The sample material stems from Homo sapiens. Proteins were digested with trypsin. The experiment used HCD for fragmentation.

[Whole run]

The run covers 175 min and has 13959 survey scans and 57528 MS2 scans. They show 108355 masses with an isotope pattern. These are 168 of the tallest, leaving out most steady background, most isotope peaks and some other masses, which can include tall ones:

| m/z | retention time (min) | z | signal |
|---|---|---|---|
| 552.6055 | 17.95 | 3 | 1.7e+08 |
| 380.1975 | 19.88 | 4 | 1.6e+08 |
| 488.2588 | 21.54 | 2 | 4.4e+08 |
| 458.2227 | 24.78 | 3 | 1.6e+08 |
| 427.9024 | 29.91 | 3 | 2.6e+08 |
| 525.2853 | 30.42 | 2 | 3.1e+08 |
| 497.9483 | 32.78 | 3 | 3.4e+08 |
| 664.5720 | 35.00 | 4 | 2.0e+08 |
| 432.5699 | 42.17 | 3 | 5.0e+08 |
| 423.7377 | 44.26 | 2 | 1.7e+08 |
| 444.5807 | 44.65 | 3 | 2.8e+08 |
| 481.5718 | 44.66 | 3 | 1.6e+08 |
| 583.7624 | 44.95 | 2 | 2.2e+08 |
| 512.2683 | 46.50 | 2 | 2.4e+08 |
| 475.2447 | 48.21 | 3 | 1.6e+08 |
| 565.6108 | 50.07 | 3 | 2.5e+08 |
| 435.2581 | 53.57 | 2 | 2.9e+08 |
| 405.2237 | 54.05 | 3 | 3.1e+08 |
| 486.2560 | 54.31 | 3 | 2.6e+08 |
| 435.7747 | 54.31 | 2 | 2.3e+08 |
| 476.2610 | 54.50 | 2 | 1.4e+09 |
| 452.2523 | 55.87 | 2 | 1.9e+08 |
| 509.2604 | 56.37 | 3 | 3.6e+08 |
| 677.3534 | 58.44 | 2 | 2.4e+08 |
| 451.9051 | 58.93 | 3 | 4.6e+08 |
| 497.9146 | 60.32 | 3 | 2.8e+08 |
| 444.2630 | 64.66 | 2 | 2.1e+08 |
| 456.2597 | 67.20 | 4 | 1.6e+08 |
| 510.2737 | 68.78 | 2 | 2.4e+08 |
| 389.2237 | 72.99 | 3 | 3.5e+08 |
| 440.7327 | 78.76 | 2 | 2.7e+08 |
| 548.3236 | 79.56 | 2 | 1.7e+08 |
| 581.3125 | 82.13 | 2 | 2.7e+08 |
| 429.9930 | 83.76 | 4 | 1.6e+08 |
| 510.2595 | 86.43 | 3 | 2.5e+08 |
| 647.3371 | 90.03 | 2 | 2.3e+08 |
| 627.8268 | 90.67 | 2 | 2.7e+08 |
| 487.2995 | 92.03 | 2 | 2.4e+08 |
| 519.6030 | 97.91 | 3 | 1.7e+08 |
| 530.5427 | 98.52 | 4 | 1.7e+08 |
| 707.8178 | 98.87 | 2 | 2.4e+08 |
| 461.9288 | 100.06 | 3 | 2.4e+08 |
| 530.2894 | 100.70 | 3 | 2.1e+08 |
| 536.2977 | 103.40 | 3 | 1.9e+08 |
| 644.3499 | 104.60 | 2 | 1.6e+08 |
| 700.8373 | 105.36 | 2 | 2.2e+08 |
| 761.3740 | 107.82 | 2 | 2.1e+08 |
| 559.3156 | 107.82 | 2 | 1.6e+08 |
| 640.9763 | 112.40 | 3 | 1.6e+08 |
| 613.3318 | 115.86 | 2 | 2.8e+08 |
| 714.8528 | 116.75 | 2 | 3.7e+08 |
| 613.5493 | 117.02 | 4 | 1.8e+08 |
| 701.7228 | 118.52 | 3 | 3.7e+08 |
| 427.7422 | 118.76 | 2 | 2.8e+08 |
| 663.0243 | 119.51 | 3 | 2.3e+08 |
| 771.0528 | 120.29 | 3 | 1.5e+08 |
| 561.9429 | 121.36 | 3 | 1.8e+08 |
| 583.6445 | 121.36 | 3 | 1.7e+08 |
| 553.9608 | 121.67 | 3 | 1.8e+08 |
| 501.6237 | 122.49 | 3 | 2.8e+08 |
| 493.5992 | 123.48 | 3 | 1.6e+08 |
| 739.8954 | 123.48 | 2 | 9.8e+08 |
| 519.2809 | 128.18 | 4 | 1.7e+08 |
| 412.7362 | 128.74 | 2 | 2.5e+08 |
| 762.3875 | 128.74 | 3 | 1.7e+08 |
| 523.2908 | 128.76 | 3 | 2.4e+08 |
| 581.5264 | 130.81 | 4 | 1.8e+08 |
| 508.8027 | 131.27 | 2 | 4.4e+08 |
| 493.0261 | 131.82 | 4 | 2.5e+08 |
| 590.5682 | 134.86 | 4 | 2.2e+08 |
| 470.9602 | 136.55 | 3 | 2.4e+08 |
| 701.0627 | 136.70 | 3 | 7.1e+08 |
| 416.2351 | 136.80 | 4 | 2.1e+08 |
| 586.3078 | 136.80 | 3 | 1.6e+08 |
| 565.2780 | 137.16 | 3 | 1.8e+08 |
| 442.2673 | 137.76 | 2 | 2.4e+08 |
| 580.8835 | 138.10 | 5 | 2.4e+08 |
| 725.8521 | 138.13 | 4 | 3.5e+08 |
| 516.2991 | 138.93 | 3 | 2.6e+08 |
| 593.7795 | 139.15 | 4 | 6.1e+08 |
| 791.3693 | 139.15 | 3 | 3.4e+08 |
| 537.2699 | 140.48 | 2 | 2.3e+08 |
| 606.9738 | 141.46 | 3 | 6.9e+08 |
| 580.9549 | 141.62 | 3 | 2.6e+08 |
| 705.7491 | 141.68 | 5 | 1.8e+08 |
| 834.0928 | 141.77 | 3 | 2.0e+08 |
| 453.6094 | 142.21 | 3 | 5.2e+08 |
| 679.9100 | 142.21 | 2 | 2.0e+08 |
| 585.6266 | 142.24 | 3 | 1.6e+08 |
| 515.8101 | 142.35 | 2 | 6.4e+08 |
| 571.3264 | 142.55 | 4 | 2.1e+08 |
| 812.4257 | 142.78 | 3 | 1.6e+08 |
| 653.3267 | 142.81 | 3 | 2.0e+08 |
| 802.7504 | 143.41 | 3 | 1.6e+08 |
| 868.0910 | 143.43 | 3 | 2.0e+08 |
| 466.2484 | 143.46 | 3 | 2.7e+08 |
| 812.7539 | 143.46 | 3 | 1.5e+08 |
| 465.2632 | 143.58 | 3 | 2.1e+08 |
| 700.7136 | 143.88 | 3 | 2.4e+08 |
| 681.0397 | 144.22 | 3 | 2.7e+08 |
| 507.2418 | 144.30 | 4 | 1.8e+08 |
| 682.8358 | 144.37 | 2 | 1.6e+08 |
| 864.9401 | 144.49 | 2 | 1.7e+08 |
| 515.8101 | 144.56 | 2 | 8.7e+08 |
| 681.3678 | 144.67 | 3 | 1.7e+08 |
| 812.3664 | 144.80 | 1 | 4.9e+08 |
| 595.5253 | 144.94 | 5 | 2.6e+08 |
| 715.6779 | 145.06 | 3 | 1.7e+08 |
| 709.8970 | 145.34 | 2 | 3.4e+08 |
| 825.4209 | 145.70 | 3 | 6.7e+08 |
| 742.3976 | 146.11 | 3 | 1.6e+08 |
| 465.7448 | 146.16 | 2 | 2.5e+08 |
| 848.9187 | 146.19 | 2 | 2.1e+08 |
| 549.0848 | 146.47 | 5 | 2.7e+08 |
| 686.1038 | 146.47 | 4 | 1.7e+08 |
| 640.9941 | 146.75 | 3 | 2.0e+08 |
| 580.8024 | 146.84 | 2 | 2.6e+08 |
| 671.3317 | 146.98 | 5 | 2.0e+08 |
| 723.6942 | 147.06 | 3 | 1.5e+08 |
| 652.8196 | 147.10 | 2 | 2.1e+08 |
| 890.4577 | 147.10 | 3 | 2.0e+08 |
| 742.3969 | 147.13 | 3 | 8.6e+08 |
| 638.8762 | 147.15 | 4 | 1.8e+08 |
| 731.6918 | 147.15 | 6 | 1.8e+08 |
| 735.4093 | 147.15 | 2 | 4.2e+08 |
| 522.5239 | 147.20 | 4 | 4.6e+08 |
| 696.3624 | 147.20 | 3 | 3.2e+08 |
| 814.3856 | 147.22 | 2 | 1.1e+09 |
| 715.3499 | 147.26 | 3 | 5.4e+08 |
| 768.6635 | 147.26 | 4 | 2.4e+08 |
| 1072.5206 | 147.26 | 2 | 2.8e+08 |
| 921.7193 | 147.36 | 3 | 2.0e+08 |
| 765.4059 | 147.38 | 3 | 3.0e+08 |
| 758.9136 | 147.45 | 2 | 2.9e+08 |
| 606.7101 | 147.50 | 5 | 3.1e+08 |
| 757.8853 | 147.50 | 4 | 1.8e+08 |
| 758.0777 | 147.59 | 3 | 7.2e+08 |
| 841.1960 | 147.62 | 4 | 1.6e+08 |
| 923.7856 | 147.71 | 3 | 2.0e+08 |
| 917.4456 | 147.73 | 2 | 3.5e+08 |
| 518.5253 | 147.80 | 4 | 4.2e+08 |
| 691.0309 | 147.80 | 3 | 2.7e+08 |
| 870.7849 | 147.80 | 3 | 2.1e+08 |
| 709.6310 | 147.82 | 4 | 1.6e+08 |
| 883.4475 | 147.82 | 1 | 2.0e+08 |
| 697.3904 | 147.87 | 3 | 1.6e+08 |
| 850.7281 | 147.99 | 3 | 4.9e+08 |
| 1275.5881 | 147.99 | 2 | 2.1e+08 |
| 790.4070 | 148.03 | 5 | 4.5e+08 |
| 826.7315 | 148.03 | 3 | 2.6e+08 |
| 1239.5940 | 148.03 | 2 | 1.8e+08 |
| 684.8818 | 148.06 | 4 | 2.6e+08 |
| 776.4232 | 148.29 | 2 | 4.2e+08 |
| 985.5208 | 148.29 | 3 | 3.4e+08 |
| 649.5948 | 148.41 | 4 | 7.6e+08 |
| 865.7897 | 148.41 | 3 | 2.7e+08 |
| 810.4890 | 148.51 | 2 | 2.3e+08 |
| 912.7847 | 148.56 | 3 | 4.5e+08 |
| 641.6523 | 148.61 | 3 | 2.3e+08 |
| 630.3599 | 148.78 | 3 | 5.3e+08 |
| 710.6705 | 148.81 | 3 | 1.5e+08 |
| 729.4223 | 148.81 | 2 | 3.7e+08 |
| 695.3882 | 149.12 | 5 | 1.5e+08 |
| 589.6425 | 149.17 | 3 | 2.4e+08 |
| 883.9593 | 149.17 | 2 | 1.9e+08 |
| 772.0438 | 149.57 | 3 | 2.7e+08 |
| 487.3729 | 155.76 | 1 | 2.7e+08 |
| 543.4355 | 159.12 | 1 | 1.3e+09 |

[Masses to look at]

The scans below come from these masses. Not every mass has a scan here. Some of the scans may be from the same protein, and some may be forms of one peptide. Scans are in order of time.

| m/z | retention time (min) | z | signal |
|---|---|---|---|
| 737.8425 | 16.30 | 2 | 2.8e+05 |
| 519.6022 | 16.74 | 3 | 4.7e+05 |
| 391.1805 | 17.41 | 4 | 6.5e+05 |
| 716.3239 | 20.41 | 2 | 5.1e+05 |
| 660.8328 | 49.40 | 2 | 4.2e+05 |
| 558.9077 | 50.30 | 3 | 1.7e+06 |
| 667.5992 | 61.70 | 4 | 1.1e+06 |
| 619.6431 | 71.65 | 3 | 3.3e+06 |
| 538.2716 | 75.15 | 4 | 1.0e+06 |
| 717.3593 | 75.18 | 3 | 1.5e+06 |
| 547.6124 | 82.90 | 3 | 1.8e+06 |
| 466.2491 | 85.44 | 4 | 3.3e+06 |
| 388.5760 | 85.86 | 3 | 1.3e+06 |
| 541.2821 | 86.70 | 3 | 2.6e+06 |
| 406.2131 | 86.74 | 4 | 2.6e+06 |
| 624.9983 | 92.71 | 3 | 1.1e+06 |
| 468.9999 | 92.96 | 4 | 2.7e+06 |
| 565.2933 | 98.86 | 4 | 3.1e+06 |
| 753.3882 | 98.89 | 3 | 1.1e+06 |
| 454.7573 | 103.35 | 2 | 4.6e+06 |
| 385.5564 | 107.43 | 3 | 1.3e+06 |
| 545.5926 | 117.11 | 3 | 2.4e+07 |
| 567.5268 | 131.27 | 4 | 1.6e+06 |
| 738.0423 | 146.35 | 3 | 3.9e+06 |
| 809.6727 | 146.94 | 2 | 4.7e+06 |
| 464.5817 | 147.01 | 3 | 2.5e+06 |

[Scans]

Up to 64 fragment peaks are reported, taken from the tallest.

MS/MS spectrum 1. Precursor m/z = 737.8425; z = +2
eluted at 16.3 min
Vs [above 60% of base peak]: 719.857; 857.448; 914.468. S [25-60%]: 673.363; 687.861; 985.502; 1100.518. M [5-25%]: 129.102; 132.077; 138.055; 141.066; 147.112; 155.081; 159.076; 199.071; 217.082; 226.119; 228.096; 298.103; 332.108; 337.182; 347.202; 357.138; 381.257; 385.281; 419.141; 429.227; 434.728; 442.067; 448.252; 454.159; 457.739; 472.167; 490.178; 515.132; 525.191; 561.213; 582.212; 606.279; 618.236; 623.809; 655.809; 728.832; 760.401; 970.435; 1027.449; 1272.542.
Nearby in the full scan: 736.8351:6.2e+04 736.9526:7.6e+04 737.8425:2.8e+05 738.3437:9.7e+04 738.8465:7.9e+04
Likeliest peptide: ASSEDAGPSPQTRAT
Reliability: secure, 99%
Lower-ranked matches: n/a
Peak assignments: 347.202: y3 +RAT | 448.252: y4 +T | 673.363: y6 +PQ | 760.401: y7 +S | 857.448: y8 +P | 429.227: y8²⁺ | 914.468: y9 +G | 457.739: y9²⁺ | 985.502: y10 +A | 159.076: b2 +AS | 490.178: b5 +SED | 561.213: b6 +A | 618.236: b7 +G | 141.066: b2-H2O | 228.096: b3-H2O | 357.138: b4-H2O | 472.167: b5-H2O | 728.832: precursor-H2O²⁺ | 155.081: int(GP) | 199.071: int(SE-H2O) | 217.082: int(SE) | 226.119: int(PQ) | 332.108: int(SED) | 419.141: int(SSED)

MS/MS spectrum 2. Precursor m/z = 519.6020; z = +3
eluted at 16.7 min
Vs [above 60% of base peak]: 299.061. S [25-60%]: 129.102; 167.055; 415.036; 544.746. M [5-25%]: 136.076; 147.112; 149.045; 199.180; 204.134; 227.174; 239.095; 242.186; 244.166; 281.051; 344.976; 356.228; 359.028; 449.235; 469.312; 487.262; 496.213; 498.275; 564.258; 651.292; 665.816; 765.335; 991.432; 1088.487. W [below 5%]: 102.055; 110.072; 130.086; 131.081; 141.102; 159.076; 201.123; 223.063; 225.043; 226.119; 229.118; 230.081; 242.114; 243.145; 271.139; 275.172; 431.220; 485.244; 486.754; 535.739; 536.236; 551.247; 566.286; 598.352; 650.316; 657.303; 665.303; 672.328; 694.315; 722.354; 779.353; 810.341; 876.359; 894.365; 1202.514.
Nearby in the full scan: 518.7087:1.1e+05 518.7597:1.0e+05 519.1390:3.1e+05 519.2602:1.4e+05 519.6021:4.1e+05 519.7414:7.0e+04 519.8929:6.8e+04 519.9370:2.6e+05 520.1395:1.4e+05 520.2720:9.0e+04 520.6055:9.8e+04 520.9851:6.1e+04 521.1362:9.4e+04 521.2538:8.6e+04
Likeliest peptide: ILKNPPENSDSGTGK
Reliability: secure, 99%
Lower-ranked matches: n/a
Peak assignments: 147.112: y1 +K | 204.134: y2 +G | 449.235: y5 +SGT | 564.258: y6 +D | 651.292: y7 +S | 765.335: y8 +N | 991.432: y10 +PE | 496.213: y10²⁺ | 1088.487: y11 +P | 544.746: y11²⁺ | 1202.514: y12 +N | 665.816: y13²⁺ +K | 722.354: y14²⁺ +L | 227.174: b2 +IL | 469.312: b4 +KN | 129.102: y1-H2O | 130.086: y1-NH3 | 431.220: y5-H2O | 876.359: y9-H2O | 535.739: y11-H2O²⁺ | 536.236: y11-NH3²⁺ | 657.303: y13-NH3²⁺ | 275.172: b5-NH3²⁺ | 199.180: a2 | 356.228: int(LKN) | 102.055: E immonium

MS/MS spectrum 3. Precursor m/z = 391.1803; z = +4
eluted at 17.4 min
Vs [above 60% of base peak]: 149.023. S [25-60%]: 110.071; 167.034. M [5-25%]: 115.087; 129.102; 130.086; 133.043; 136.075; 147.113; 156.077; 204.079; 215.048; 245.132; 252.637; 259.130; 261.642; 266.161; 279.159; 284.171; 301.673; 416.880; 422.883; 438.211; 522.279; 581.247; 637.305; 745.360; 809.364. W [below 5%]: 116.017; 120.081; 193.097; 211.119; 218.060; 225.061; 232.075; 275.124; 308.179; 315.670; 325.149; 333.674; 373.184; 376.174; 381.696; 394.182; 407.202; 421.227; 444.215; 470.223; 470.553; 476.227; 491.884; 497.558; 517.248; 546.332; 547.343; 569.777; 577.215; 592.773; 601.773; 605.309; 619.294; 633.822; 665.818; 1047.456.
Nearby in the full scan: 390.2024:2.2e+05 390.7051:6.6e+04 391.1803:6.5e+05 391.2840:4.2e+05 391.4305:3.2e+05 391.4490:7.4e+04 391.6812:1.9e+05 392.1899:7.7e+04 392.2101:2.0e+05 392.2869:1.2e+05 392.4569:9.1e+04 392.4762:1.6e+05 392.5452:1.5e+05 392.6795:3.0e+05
Likeliest peptide: AC(cam)GYRGM(ox)LDTHHK
Reliability: secure, 99%
Lower-ranked matches: n/a
Peak assignments: 147.113: y1 +K | 284.171: y2 +H | 421.227: y3 +H | 211.119: y3²⁺ | 522.279: y4 +T | 261.642: y4²⁺ | 637.305: y5 +D | 665.818: y11²⁺ | 444.215: y11³⁺ | 497.558: y12³⁺ +C(cam) | 232.075: b2 +AC(cam) | 129.102: y1-H2O | 130.086: y1-NH3 | 266.161: y2-H2O | 252.637: y4-H2O²⁺ | 619.294: y5-H2O | 633.822: y11-CH4SO²⁺ | 204.079: a2 | 376.174: int(THH) | 110.071: H immonium | 133.043: C(cam) immonium | 136.075: Y immonium

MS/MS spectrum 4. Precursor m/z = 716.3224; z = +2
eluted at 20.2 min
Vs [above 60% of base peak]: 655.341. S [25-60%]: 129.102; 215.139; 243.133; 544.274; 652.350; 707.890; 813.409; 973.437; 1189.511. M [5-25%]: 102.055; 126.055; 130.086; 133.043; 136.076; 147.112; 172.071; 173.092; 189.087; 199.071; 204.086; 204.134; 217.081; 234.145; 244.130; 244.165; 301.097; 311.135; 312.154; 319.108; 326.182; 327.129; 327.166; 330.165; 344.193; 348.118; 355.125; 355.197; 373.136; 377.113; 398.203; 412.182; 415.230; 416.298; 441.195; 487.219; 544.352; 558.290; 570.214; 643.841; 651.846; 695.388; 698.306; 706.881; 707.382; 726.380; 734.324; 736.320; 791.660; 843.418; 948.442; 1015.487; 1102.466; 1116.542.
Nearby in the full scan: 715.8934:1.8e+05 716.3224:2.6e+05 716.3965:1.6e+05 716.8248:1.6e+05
Likeliest peptide: LESEC(cam)SAPGEQPK
Reliability: secure, 99%
Lower-ranked matches: n/a
Peak assignments: 147.112: y1 +K | 244.165: y2 +P | 558.290: y5 +GEQ | 655.341: y6 +P | 726.380: y7 +A | 813.409: y8 +S | 973.437: y9 +C(cam) | 487.219: y9²⁺ | 1189.511: y11 +SE | 243.133: b2 +LE | 330.165: b3 +S | 129.102: y1-H2O | 130.086: y1-NH3 | 355.197: y3-NH3 | 398.203: y8-H2O²⁺ | 312.154: b3-H2O | 441.195: b4-H2O | 215.139: a2 | 189.087: int(ES-CO) | 199.071: int(ES-H2O) | 217.081: int(ES) | 301.097: int(C(cam)SA-H2O) | 319.108: int(C(cam)SA) | 377.113: int(SEC(cam)) | 412.182: int(PGEQ) | 102.055: E immonium | 133.043: C(cam) immonium

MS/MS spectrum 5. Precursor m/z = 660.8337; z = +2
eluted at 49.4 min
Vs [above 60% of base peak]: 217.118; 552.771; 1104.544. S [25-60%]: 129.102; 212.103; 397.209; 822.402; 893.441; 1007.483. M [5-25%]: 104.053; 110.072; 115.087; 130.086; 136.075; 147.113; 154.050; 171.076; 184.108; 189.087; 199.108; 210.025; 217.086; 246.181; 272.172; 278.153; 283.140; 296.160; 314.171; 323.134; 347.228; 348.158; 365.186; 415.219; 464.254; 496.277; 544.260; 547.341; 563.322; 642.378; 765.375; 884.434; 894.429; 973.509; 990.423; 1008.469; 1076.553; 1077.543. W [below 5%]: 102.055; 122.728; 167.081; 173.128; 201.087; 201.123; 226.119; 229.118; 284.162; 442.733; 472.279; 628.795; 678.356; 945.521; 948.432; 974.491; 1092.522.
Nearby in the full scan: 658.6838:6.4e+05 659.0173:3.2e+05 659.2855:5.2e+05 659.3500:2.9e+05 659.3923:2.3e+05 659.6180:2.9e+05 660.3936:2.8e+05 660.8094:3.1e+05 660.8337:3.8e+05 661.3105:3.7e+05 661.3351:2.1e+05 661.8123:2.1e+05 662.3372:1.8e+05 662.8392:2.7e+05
Likeliest peptide: TTRLQSAGSAMPT
Reliability: outside chance, 25%
Lower-ranked matches: n/a
Peak assignments: 217.118: y2 +PT | 348.158: y3 +M | 472.279: b4 | 973.509: b10 | 1104.544: b11 +M | 552.771: b11²⁺ | 102.055: y1-H2O | 199.108: y2-H2O | 442.733: b9-H2O²⁺ | 544.260: b11-NH3²⁺ | 1076.553: a11 | 104.053: M immonium

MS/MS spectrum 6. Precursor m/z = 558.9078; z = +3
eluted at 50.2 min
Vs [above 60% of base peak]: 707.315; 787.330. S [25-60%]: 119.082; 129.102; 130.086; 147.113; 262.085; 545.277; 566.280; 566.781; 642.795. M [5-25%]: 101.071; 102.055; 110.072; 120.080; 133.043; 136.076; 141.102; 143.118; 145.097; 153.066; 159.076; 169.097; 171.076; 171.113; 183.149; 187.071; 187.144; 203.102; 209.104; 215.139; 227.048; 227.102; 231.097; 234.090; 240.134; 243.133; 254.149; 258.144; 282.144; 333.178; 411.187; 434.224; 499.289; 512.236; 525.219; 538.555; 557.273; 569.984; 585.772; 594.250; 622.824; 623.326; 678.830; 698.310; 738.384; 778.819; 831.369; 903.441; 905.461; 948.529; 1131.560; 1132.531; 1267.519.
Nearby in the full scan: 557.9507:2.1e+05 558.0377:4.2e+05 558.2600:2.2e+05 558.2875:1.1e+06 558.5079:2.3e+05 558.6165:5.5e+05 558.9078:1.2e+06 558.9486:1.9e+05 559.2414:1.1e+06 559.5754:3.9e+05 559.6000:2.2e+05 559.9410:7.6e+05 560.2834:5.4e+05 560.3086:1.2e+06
Likeliest peptide: TC(cam)ENFRC(cam)LC(cam)TGEK
Reliability: secure, 99%
Lower-ranked matches: n/a
Peak assignments: 147.113: y1 +K | 333.178: y3 +GE | 434.224: y4 +T | 594.250: y5 +C(cam) | 512.236: y8²⁺ +RC(cam)L | 585.772: y9²⁺ +F | 642.795: y10²⁺ +N | 707.315: y11²⁺ +E | 787.330: y12²⁺ +C(cam) | 525.219: y12³⁺ | 262.085: b2 +TC(cam) | 129.102: y1-H2O | 130.086: y1-NH3 | 258.144: y2-H2O | 209.104: y4-NH3²⁺ | 698.310: y11-H2O²⁺ | 778.819: y12-NH3²⁺ | 234.090: a2 | 102.055: E immonium | 120.080: F immonium | 133.043: C(cam) immonium

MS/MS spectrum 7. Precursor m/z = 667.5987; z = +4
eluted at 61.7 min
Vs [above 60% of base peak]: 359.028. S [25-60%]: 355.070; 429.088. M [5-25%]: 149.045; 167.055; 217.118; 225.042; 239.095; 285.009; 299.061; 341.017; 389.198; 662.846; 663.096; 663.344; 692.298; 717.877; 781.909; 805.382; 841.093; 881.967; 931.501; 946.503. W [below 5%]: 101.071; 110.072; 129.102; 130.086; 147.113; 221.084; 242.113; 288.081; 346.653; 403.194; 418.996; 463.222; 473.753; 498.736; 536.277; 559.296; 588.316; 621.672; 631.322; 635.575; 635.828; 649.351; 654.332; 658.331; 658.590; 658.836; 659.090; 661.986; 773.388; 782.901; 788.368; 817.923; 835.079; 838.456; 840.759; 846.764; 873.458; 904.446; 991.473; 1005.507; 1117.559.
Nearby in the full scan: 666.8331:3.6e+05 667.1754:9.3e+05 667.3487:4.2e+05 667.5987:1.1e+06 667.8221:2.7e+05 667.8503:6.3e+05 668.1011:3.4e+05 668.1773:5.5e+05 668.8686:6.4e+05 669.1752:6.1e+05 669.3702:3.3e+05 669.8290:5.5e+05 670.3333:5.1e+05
Likeliest peptide: QERDYLVSLQHQRQEQRPVEK as its M+1 isotope
Reliability: probable, 90%
Lower-ranked matches: n/a
Peak assignments: 147.113: y1 +K | 649.351: y10²⁺ | 717.877: y11²⁺ +H | 781.909: y12²⁺ +Q | 838.456: y13²⁺ +L | 559.296: y13³⁺ | 881.967: y14²⁺ +S | 588.316: y14³⁺ | 931.501: y15²⁺ +V | 692.298: b5 | 346.653: b5²⁺ | 805.382: b6 +L | 403.194: b6²⁺ | 904.446: b7 +V | 991.473: b8 +S | 840.759: b20³⁺ | 129.102: y1-H2O | 130.086: y1-NH3 | 773.388: y12-NH3²⁺ | 873.458: y14-NH3²⁺ | 101.071: a1 | 662.846: precursor-H2O⁴⁺ | 663.096: precursor-NH3⁴⁺ | 110.072: H immonium | 663.344: precursor-NH3⁴⁺ iso1 | 841.093: b20³⁺ iso1

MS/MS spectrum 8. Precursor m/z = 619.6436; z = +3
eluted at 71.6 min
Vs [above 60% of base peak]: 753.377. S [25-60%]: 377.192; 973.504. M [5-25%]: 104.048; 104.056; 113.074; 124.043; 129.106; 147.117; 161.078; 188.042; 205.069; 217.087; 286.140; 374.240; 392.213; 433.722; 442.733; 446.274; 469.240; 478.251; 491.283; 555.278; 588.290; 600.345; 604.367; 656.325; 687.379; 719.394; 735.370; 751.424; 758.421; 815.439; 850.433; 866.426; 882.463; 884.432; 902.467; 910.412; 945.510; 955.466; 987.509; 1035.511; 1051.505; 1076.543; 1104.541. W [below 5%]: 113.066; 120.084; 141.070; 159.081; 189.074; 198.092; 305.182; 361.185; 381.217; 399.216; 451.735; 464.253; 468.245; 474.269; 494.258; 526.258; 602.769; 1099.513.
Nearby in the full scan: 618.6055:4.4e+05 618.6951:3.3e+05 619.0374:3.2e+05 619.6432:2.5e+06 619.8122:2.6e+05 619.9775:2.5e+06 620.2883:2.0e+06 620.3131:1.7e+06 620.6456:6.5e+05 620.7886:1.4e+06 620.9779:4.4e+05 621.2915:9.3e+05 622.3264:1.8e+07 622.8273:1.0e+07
Likeliest peptide: TTRLQSAGSAMPTSSSFK
Reliability: secure, 99%
Lower-ranked matches: n/a
Peak assignments: 381.217: y3 +SFK | 468.245: y4 +S | 555.278: y5 +S | 656.325: y6 +T | 753.377: y7 +P | 377.192: y7²⁺ | 884.432: y8 +M | 955.466: y9 +A | 1099.513: y11 +GS | 600.345: b5 | 687.379: b6 +S | 758.421: b7 +A | 815.439: b8 +G | 902.467: b9 +S | 451.735: b9²⁺ | 973.504: b10 +A | 1104.541: b11 +M | 735.370: y7-H2O | 399.216: b8-H2O²⁺ | 442.733: b9-H2O²⁺ | 478.251: b10-H2O²⁺ | 945.510: a10 | 286.140: int(PTS)
Probably co-isolated: GM(ox)GGAMDLVSSAK (2+), giving 305.182: y3 | 392.213: y4 | 491.283: y5 | 604.367: y6 | 719.394: y7 | 850.433: y8 | 1035.511: y11

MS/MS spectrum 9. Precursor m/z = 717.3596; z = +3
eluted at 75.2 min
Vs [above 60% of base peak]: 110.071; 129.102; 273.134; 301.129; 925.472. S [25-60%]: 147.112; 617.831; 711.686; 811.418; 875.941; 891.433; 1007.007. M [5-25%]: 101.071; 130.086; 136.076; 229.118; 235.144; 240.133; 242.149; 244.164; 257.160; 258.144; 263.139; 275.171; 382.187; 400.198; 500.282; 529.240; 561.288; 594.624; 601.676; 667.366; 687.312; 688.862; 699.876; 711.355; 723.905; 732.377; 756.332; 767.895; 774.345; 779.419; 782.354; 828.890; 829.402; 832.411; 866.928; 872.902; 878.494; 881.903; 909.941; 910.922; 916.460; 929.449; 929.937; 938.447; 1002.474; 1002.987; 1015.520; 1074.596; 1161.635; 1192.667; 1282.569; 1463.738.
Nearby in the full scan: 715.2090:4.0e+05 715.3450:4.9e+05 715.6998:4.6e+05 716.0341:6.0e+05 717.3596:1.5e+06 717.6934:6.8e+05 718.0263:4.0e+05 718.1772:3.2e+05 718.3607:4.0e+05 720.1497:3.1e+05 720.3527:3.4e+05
Likeliest peptide: HYVESASSQSGC(cam)LRISIQK
Reliability: secure, 99%
Lower-ranked matches: n/a
Peak assignments: 147.112: y1 +K | 275.171: y2 +Q | 1074.596: y9 | 1161.635: y10 +S | 688.862: y12²⁺ +SQ | 1463.738: y13 +S | 732.377: y13²⁺ | 767.895: y14²⁺ +A | 811.418: y15²⁺ +S | 875.941: y16²⁺ +E | 925.472: y17²⁺ +V | 1007.007: y18²⁺ +Y | 301.129: b2 +HY | 400.198: b3 +V | 529.240: b4 +E | 687.312: b6 +SA | 774.345: b7 +S | 881.903: b16²⁺ | 938.447: b17²⁺ +I | 1002.474: b18²⁺ +Q | 129.102: y1-H2O | 130.086: y1-NH3 | 257.160: y2-H2O | 258.144: y2-NH3 | 866.928: y16-H2O²⁺ | 916.460: y17-H2O²⁺ | 382.187: b3-H2O | 756.332: b7-H2O | 829.402: b15-H2O²⁺ | 872.902: b16-H2O²⁺ | 929.449: b17-H2O²⁺ | 929.937: b17-NH3²⁺ | 273.134: a2 | 711.355: precursor-H2O³⁺ | 711.686: precursor-NH3³⁺ | 229.118: int(VE) | 235.144: int(YV-CO) | 242.149: int(IQ) | 263.139: int(YV) | 101.071: Q immonium | 110.071: H immonium | 136.076: Y immonium

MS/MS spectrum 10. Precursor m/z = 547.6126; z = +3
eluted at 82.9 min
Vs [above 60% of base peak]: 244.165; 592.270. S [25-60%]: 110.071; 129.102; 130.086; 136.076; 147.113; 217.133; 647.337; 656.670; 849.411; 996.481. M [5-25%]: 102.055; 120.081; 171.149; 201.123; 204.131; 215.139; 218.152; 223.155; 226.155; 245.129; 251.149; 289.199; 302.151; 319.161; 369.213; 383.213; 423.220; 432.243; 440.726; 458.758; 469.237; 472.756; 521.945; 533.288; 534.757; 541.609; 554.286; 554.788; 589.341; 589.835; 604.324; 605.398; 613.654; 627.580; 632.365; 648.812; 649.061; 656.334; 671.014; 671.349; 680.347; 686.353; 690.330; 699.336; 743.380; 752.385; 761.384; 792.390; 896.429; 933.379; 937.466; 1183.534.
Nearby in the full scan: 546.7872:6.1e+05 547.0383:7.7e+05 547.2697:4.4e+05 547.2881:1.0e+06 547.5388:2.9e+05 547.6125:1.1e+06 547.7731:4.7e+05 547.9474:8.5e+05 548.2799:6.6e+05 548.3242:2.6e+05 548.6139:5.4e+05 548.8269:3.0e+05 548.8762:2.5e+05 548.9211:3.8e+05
Likeliest peptide: HIRVVC(cam)DGMDLTPK
Reliability: secure, 99%
Lower-ranked matches: n/a
Peak assignments: 147.113: y1 +K | 244.165: y2 +P | 761.384: y7 | 752.385: y13²⁺ | 251.149: b2 +HI | 204.131: b3²⁺ +R | 383.213: b6²⁺ +VVC(cam) | 440.726: b7²⁺ +D | 937.466: b8 +G | 469.237: b8²⁺ | 534.757: b9²⁺ +M | 1183.534: b10 +D | 592.270: b10²⁺ | 648.812: b11²⁺ +L | 699.336: b12²⁺ +T | 129.102: y1-H2O | 130.086: y1-NH3 | 226.155: y2-H2O | 686.353: y6-H2O | 743.380: y7-H2O | 690.330: b12-H2O²⁺ | 223.155: a2 | 541.609: precursor-H2O³⁺ | 215.139: int(LT) | 110.071: H immonium

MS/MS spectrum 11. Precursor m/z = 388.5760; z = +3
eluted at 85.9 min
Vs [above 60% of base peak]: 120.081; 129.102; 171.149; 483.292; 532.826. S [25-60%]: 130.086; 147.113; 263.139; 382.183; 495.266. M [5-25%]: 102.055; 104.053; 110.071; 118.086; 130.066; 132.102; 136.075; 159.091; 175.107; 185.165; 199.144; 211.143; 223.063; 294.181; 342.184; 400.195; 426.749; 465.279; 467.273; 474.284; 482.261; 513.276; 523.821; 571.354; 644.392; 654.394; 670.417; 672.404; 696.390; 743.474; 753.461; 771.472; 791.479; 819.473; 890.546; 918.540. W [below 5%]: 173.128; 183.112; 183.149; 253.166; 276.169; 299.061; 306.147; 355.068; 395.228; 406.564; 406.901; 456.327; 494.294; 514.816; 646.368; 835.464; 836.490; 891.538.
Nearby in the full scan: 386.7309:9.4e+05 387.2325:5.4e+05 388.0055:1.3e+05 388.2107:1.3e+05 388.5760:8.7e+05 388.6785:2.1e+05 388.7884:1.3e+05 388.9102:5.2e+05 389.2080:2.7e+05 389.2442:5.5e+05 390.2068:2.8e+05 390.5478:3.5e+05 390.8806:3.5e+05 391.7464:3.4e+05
Likeliest peptide: VVIRTLSTFK
Reliability: secure, 99%
Lower-ranked matches: n/a
Peak assignments: 147.113: y1 +K | 294.181: y2 +F | 395.228: y3 +T | 482.261: y4 +S | 696.390: y6 +TL | 426.749: y7²⁺ +R | 483.292: y8²⁺ +I | 532.826: y9²⁺ +V | 199.144: b2 +VV | 129.102: y1-H2O | 130.086: y1-NH3 | 276.169: y2-H2O | 835.464: y7-NH3 | 474.284: y8-H2O²⁺ | 523.821: y9-H2O²⁺ | 171.149: a2 | 120.081: F immonium

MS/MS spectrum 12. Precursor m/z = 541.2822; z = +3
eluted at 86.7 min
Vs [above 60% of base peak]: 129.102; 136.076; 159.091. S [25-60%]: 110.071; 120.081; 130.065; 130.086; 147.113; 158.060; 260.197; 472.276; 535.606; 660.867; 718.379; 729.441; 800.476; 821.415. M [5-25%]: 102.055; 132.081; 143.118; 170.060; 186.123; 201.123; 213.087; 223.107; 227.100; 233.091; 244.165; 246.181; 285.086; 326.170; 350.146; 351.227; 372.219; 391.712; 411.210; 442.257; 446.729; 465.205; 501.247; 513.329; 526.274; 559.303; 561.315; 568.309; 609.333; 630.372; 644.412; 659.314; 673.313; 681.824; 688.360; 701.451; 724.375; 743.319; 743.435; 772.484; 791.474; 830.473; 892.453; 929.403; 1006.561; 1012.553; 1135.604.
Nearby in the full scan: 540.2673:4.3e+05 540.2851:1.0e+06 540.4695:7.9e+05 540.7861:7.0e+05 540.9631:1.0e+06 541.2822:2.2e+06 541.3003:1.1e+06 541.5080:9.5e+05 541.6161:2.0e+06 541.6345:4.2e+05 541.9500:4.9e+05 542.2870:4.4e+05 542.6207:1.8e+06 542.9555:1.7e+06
Likeliest peptide: WDGKETNFVREIK
Reliability: secure, 99%
Lower-ranked matches: n/a
Peak assignments: 147.113: y1 +K | 260.197: y2 +I | 644.412: y5 +VRE | 791.474: y6 +F | 1006.561: y8 +TN | 1135.604: y9 +E | 568.309: y9²⁺ | 660.867: y11²⁺ +GK | 718.379: y12²⁺ +D | 681.824: b11²⁺ | 129.102: y1-H2O | 130.086: y1-NH3 | 559.303: y9-H2O²⁺ | 673.313: b11-NH3²⁺ | 535.606: precursor-NH3³⁺ | 102.055: E immonium | 120.081: F immonium | 159.091: W immonium

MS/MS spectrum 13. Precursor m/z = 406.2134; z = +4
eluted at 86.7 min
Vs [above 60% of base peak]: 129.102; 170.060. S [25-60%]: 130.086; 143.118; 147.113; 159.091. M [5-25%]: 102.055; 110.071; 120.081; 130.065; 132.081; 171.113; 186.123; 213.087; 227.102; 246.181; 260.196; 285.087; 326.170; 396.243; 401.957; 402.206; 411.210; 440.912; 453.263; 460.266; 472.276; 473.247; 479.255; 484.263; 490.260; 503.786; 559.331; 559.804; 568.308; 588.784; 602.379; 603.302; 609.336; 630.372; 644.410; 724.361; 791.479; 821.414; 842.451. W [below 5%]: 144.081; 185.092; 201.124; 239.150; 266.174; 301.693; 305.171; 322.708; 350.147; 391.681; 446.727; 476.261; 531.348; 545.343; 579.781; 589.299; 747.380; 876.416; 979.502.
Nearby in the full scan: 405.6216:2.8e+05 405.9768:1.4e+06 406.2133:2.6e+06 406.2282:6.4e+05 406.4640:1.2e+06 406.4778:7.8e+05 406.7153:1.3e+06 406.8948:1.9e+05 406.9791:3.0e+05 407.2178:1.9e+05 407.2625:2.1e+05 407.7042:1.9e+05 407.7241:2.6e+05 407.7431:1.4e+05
Same neutral mass as scan 12, at another charge and at about the same time. Recurring here: that scan's y1, y2, y5, y6 and y9²⁺.
Likeliest peptide: WDGKETNFVREIK
Reliability: secure, 99%
Lower-ranked matches: n/a
Peak assignments: 147.113: y1 +K | 260.196: y2 +I | 545.343: y4 +RE | 644.410: y5 +V | 322.708: y5²⁺ | 791.479: y6 +F | 396.243: y6²⁺ | 453.263: y7²⁺ +N | 503.786: y8²⁺ +T | 568.308: y9²⁺ +E | 440.912: y11³⁺ +GK | 479.255: y12³⁺ +D | 129.102: y1-H2O | 130.086: y1-NH3 | 401.957: precursor-NH3⁴⁺ | 102.055: E immonium | 120.081: F immonium | 159.091: W immonium | 402.206: precursor-NH3⁴⁺ iso1

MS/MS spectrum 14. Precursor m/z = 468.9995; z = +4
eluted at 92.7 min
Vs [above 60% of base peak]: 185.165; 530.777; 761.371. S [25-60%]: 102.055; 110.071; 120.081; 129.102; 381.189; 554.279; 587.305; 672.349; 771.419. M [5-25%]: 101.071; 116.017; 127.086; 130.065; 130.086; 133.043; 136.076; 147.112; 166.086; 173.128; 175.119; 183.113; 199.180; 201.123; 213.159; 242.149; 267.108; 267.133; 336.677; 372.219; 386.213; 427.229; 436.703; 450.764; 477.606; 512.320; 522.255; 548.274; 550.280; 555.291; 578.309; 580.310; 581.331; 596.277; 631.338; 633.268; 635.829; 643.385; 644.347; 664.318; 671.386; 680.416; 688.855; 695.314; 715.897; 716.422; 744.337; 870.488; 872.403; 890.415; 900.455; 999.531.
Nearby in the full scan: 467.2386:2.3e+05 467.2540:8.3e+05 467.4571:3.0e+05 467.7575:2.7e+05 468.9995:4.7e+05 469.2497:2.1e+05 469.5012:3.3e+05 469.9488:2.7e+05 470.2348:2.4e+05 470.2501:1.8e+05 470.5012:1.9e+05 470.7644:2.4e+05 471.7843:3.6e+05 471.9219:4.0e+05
Likeliest peptide: IVLRLEC(cam)VEPNC(cam)RSK
Reliability: secure, 99%
Lower-ranked matches: n/a
Peak assignments: 147.112: y1 +K | 550.280: y4 +C(cam)RS | 664.318: y5 +N | 761.371: y6 +P | 381.189: y6²⁺ | 890.415: y7 +E | 554.279: y13³⁺ | 587.305: y14³⁺ +V | 213.159: b2 +IV | 129.102: y1-H2O | 130.086: y1-NH3 | 872.403: y7-H2O | 436.703: y7-H2O²⁺ | 185.165: a2 | 512.320: int(LRLE) | 102.055: E immonium | 133.043: C(cam) immonium

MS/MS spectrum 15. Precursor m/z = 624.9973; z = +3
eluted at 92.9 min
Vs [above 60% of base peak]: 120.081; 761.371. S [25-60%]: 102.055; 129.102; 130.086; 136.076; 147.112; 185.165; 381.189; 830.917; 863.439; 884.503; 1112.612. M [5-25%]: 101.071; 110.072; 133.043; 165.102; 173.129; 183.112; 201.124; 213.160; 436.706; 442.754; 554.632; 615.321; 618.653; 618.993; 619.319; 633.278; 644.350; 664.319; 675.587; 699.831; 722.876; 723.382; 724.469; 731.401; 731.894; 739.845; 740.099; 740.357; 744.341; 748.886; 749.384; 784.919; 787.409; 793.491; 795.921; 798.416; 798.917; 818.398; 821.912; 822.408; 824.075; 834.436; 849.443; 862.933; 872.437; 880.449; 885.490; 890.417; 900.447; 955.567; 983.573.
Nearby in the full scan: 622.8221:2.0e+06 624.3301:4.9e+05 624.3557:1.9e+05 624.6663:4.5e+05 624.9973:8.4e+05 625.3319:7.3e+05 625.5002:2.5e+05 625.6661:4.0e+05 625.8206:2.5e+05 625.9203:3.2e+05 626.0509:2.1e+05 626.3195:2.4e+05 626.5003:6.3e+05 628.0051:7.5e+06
The same neutral mass as scan 14, in a different charge state and at about the same time. Shared peaks include that scan's b2, y1, y5, y6, y6²⁺ and y7.
Likeliest peptide: IVLRLEC(cam)VEPNC(cam)RSK
Reliability: secure, 99%
Lower-ranked matches: n/a
Peak assignments: 147.112: y1 +K | 664.319: y5 | 761.371: y6 +P | 381.189: y6²⁺ | 890.417: y7 +E | 830.917: y13²⁺ | 880.449: y14²⁺ +V | 213.160: b2 +IV | 724.469: b6 | 884.503: b7 +C(cam) | 442.754: b7²⁺ | 983.573: b8 +V | 1112.612: b9 +E | 129.102: y1-H2O | 130.086: y1-NH3 | 744.341: y6-NH3 | 436.706: y7-H2O²⁺ | 821.912: y13-H2O²⁺ | 822.408: y13-NH3²⁺ | 185.165: a2 | 618.993: precursor-H2O³⁺ | 619.319: precursor-NH3³⁺ | 102.055: E immonium | 133.043: C(cam) immonium

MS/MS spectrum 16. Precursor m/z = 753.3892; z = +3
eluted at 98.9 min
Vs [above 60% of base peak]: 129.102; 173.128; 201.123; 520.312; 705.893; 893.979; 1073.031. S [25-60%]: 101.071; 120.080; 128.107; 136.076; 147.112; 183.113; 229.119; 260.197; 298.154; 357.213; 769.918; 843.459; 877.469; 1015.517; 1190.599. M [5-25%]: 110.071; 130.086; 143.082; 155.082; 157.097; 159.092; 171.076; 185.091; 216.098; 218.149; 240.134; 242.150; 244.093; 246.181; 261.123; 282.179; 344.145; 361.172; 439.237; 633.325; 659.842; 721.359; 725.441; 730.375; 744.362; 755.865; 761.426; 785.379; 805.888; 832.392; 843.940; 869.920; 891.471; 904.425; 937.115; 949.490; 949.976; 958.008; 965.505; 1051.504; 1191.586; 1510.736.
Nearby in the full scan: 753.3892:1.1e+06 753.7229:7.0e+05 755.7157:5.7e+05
Likeliest peptide: IDDQTFQPHRSTALQPYIK
Reliability: secure, 99%
Lower-ranked matches: n/a
Peak assignments: 147.112: y1 +K | 260.197: y2 +I | 520.312: y4 +PY | 705.893: y12²⁺ | 769.918: y13²⁺ +Q | 843.459: y14²⁺ +F | 893.979: y15²⁺ +T | 958.008: y16²⁺ +Q | 1015.517: y17²⁺ +D | 1073.031: y18²⁺ +D | 229.119: b2 +ID | 344.145: b3 +D | 805.888: b14²⁺ | 869.920: b15²⁺ +Q | 129.102: y1-H2O | 130.086: y1-NH3 | 761.426: y13-NH3²⁺ | 949.490: y16-NH3²⁺ | 201.123: a2 | 216.098: int(DQ-CO) | 242.150: int(LQ) | 244.093: int(DQ) | 261.123: int(PY) | 101.071: Q immonium | 110.071: H immonium | 120.080: F immonium | 136.076: Y immonium

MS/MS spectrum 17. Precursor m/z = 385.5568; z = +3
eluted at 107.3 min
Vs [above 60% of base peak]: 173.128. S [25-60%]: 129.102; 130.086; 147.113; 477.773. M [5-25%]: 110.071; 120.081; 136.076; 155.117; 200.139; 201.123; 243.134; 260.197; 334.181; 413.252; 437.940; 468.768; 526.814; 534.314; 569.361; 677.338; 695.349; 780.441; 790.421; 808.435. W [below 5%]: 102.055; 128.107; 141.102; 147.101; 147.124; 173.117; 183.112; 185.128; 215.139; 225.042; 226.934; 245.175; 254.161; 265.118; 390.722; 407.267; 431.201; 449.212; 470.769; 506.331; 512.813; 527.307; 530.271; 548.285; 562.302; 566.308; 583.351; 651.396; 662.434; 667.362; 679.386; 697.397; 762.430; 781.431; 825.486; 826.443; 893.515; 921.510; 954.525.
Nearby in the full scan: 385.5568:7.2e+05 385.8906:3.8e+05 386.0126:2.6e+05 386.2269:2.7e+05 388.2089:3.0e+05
Likeliest peptide: SLEYRVFLK
Reliability: secure, 99%
Lower-ranked matches: n/a
Peak assignments: 147.113: y1 +K | 260.197: y2 +L | 407.267: y3 +F | 506.331: y4 +V | 662.434: y5 +R | 413.252: y6²⁺ +Y | 477.773: y7²⁺ +E | 534.314: y8²⁺ +L | 201.123: b2 +SL | 129.102: y1-H2O | 130.086: y1-NH3 | 468.768: y7-H2O²⁺ | 183.112: b2-H2O | 173.128: a2 | 215.139: int(LE-CO) | 243.134: int(LE) | 431.201: int(EYR-H2O) | 449.212: int(EYR) | 548.285: int(EYRV) | 566.308: int(YRVF) | 102.055: E immonium | 120.081: F immonium | 136.076: Y immonium

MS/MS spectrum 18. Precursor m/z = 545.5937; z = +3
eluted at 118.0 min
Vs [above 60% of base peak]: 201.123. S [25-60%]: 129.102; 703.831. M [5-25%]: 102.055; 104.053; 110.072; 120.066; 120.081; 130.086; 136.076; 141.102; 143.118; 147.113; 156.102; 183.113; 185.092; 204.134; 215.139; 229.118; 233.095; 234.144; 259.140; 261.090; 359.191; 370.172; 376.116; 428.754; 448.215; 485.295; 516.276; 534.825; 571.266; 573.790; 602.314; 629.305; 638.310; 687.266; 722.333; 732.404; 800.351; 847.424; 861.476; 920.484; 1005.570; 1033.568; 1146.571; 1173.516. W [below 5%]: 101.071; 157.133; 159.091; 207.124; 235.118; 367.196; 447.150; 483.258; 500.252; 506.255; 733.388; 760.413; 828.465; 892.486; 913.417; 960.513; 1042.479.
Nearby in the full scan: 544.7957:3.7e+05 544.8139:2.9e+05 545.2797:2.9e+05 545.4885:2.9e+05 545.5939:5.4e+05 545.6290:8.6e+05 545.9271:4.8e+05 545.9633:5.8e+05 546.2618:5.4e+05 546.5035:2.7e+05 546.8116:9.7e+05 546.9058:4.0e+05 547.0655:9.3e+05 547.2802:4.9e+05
Likeliest peptide: DIMEDAIDNRLDSK
Reliability: secure, 99%
Lower-ranked matches: n/a
Peak assignments: 147.113: y1 +K | 234.144: y2 +S | 732.404: y6 | 847.424: y7 +D | 960.513: y8 +I | 516.276: y9²⁺ +A | 1146.571: y10 +D | 573.790: y10²⁺ | 638.310: y11²⁺ +E | 703.831: y12²⁺ +M | 229.118: b2 +DI | 1173.516: b10 | 129.102: y1-H2O | 130.086: y1-NH3 | 629.305: y11-H2O²⁺ | 201.123: a2 | 233.095: int(ME-CO) | 261.090: int(ME) | 376.116: int(MED) | 447.150: int(MEDA) | 102.055: E immonium | 104.053: M immonium
Probably co-isolated: DRANDDLLSEFPDK (3+), giving 359.191: y3 | 687.266: b6 | 722.333: y6 | 800.351: b7

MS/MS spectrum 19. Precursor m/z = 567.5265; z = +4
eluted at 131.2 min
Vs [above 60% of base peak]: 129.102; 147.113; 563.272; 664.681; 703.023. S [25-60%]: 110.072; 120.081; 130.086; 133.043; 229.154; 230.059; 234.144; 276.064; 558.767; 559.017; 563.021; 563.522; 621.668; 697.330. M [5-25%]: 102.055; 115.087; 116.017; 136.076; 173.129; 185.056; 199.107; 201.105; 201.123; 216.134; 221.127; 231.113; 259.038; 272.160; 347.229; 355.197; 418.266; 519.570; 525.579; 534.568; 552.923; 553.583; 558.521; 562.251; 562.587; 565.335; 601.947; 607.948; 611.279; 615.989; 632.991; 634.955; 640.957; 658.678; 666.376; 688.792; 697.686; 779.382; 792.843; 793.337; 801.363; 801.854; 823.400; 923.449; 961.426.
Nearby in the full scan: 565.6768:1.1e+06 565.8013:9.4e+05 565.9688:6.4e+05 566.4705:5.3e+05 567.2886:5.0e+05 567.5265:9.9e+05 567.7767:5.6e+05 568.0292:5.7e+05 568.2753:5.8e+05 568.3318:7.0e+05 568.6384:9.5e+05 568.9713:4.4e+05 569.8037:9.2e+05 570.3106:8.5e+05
Likeliest peptide: C(cam)DEGVERYIRDAHTFALSK
Reliability: secure, 99%
Lower-ranked matches: n/a
Peak assignments: 147.113: y1 +K | 234.144: y2 +S | 347.229: y3 +L | 418.266: y4 +A | 565.335: y5 +F | 666.376: y6 +T | 621.668: y16³⁺ | 664.681: y17³⁺ +E | 703.023: y18³⁺ +D | 276.064: b2 +C(cam)D | 801.363: b13²⁺ | 640.957: b16³⁺ +TFA | 129.102: y1-H2O | 130.086: y1-NH3 | 216.134: y2-H2O | 201.123: y4-NH3²⁺ | 688.792: b11-NH3²⁺ | 792.843: b13-NH3²⁺ | 133.043: a1 | 563.021: precursor-H2O⁴⁺ | 563.272: precursor-NH3⁴⁺ | 272.160: int(ALS) | 102.055: E immonium | 110.072: H immonium | 120.081: F immonium | 136.076: Y immonium | 563.522: precursor-NH3⁴⁺ iso1 | 793.337: b13-NH3²⁺ iso1

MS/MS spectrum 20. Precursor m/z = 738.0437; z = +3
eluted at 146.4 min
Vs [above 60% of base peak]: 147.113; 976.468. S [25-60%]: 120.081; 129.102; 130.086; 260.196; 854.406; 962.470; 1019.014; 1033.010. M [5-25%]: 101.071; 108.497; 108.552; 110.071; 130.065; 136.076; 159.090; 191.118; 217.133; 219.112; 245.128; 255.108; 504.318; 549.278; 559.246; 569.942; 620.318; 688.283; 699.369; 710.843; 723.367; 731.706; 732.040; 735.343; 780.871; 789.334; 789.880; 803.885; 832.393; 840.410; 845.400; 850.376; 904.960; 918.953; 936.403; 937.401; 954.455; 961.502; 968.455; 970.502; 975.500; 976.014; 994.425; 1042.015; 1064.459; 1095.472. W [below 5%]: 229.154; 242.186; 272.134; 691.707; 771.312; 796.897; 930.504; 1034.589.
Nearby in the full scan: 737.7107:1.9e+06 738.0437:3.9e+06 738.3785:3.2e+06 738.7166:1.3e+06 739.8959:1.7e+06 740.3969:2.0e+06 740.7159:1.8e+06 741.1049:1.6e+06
Likeliest peptide: DRSAEETFQLSRWTPFIK as its M+1 isotope
Reliability: secure, 99%
Lower-ranked matches: n/a
Peak assignments: 147.113: y1 +K | 260.196: y2 +I | 504.318: y4 +PF | 970.502: y16²⁺ | 699.369: y17³⁺ +R | 272.134: b2 +DR | 559.246: b5 +SAE | 688.283: b6 +E | 789.334: b7 +T | 936.403: b8 +F | 1064.459: b9 +Q | 710.843: b12²⁺ +LSR | 803.885: b13²⁺ +W | 854.406: b14²⁺ +T | 976.468: b16²⁺ +PF | 1033.010: b17²⁺ +I | 129.102: y1-H2O | 130.086: y1-NH3 | 242.186: y2-H2O | 255.108: b2-NH3 | 845.400: b14-H2O²⁺ | 731.706: precursor-H2O³⁺ | 732.040: precursor-NH3³⁺ | 217.133: int(PF-CO) | 245.128: int(PF) | 101.071: Q immonium | 120.081: F immonium | 159.090: W immonium | 937.401: b8 iso1

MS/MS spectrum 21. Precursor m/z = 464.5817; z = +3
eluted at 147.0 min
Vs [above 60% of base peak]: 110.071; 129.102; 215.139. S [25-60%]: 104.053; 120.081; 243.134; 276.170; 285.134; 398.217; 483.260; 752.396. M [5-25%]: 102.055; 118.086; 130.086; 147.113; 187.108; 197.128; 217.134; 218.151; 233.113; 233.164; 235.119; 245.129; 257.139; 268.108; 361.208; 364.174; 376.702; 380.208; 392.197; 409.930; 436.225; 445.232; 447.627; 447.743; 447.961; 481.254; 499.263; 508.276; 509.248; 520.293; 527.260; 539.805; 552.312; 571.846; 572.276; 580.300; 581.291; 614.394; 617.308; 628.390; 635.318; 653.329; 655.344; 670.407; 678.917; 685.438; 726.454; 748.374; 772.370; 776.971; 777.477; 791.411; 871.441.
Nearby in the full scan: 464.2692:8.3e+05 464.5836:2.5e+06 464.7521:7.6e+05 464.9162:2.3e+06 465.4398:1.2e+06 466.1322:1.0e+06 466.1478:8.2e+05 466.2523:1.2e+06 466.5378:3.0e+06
Likeliest peptide: LEIFHPFFKDV
Reliability: secure, 99%
Lower-ranked matches: n/a
Peak assignments: 118.086: y1 +V | 233.113: y2 +D | 361.208: y3 +K | 508.276: y4 +F | 655.344: y5 +F | 752.396: y6 +P | 376.702: y6²⁺ | 445.232: y7²⁺ +H | 243.134: b2 +LE | 871.441: y7-H2O | 436.225: y7-H2O²⁺ | 215.139: a2 | 392.197: int(PFF) | 398.217: int(IFH) | 520.293: int(PFFK) | 527.260: int(EIFH) | 635.318: int(PFFKD) | 102.055: E immonium | 110.071: H immonium | 120.081: F immonium

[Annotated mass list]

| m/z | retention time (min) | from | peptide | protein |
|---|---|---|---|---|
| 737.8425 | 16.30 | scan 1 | ASSEDAGPSPQTRAT | KIAA1217 |
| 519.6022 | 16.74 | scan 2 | ILKNPPENSDSGTGK | EIF5 |
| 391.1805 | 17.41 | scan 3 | AC(cam)GYRGM(ox)LDTHHK | EIF5 |
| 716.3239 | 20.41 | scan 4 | LESEC(cam)SAPGEQPK | SLC4A10 (or a close relative) |
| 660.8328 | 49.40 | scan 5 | TTRLQSAGSAMPT (only a guess) | CEP170, if the peptide is right |
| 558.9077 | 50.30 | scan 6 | TC(cam)ENFRC(cam)LC(cam)TGEK | PPIG |
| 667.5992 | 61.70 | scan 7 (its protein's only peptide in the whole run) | QERDYLVSLQHQRQEQRPVEK as its M+1 isotope | TNIK (rests on one peptide) |
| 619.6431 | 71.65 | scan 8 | TTRLQSAGSAMPTSSSFK | CEP170 |
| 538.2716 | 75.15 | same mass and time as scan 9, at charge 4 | HYVESASSQSGC(cam)LRISIQK | NECAB1 |
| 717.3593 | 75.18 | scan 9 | HYVESASSQSGC(cam)LRISIQK | NECAB1 |
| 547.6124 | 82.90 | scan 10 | HIRVVC(cam)DGMDLTPK | DGKZ |
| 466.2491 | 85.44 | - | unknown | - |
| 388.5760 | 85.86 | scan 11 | VVIRTLSTFK | FABP7 |
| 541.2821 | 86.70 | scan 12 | WDGKETNFVREIK | FABP7 |
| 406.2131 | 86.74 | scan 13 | WDGKETNFVREIK | FABP7 |
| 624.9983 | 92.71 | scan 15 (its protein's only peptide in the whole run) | IVLRLEC(cam)VEPNC(cam)RSK | RPL36A (or a close relative) (rests on one peptide) |
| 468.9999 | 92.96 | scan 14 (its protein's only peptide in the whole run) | IVLRLEC(cam)VEPNC(cam)RSK | RPL36A (or a close relative) (rests on one peptide) |
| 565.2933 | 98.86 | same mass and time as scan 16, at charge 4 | IDDQTFQPHRSTALQPYIK | ARHGAP35 |
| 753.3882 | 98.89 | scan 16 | IDDQTFQPHRSTALQPYIK | ARHGAP35 |
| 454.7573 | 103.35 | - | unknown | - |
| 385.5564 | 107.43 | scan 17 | SLEYRVFLK | PPA1 |
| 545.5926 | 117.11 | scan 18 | DIMEDAIDNRLDSK | STXBP3 |
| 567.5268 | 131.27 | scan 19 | C(cam)DEGVERYIRDAHTFALSK | ARHGAP35 |
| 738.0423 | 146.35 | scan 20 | DRSAEETFQLSRWTPFIK as its M+1 isotope | STXBP3 |
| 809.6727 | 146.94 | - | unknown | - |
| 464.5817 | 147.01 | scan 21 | LEIFHPFFKDV | ARHGAP35 |

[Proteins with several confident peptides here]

- Scans 2 and 3: 2 peptides of Eukaryotic translation initiation factor 5 (EIF5, P55010). These scans cover residues 124-136 and 141-155 of its 431 residues.
- Scans 11, 12 and 13: 2 peptides of Fatty acid-binding protein, brain (FABP7, O15540). These scans cover residues 50-59 and 98-110 of its 132 residues.
- Scans 16, 19 and 21: 3 peptides of Rho GTPase-activating protein 35 (ARHGAP35, Q9NRY4). These scans cover residues 100-118, 202-220 and 931-941 of its 1499 residues.
- Scans 18 and 20: 2 peptides of Syntaxin-binding protein 3 (STXBP3, O00186). These scans cover residues 462-493 of its 592 residues.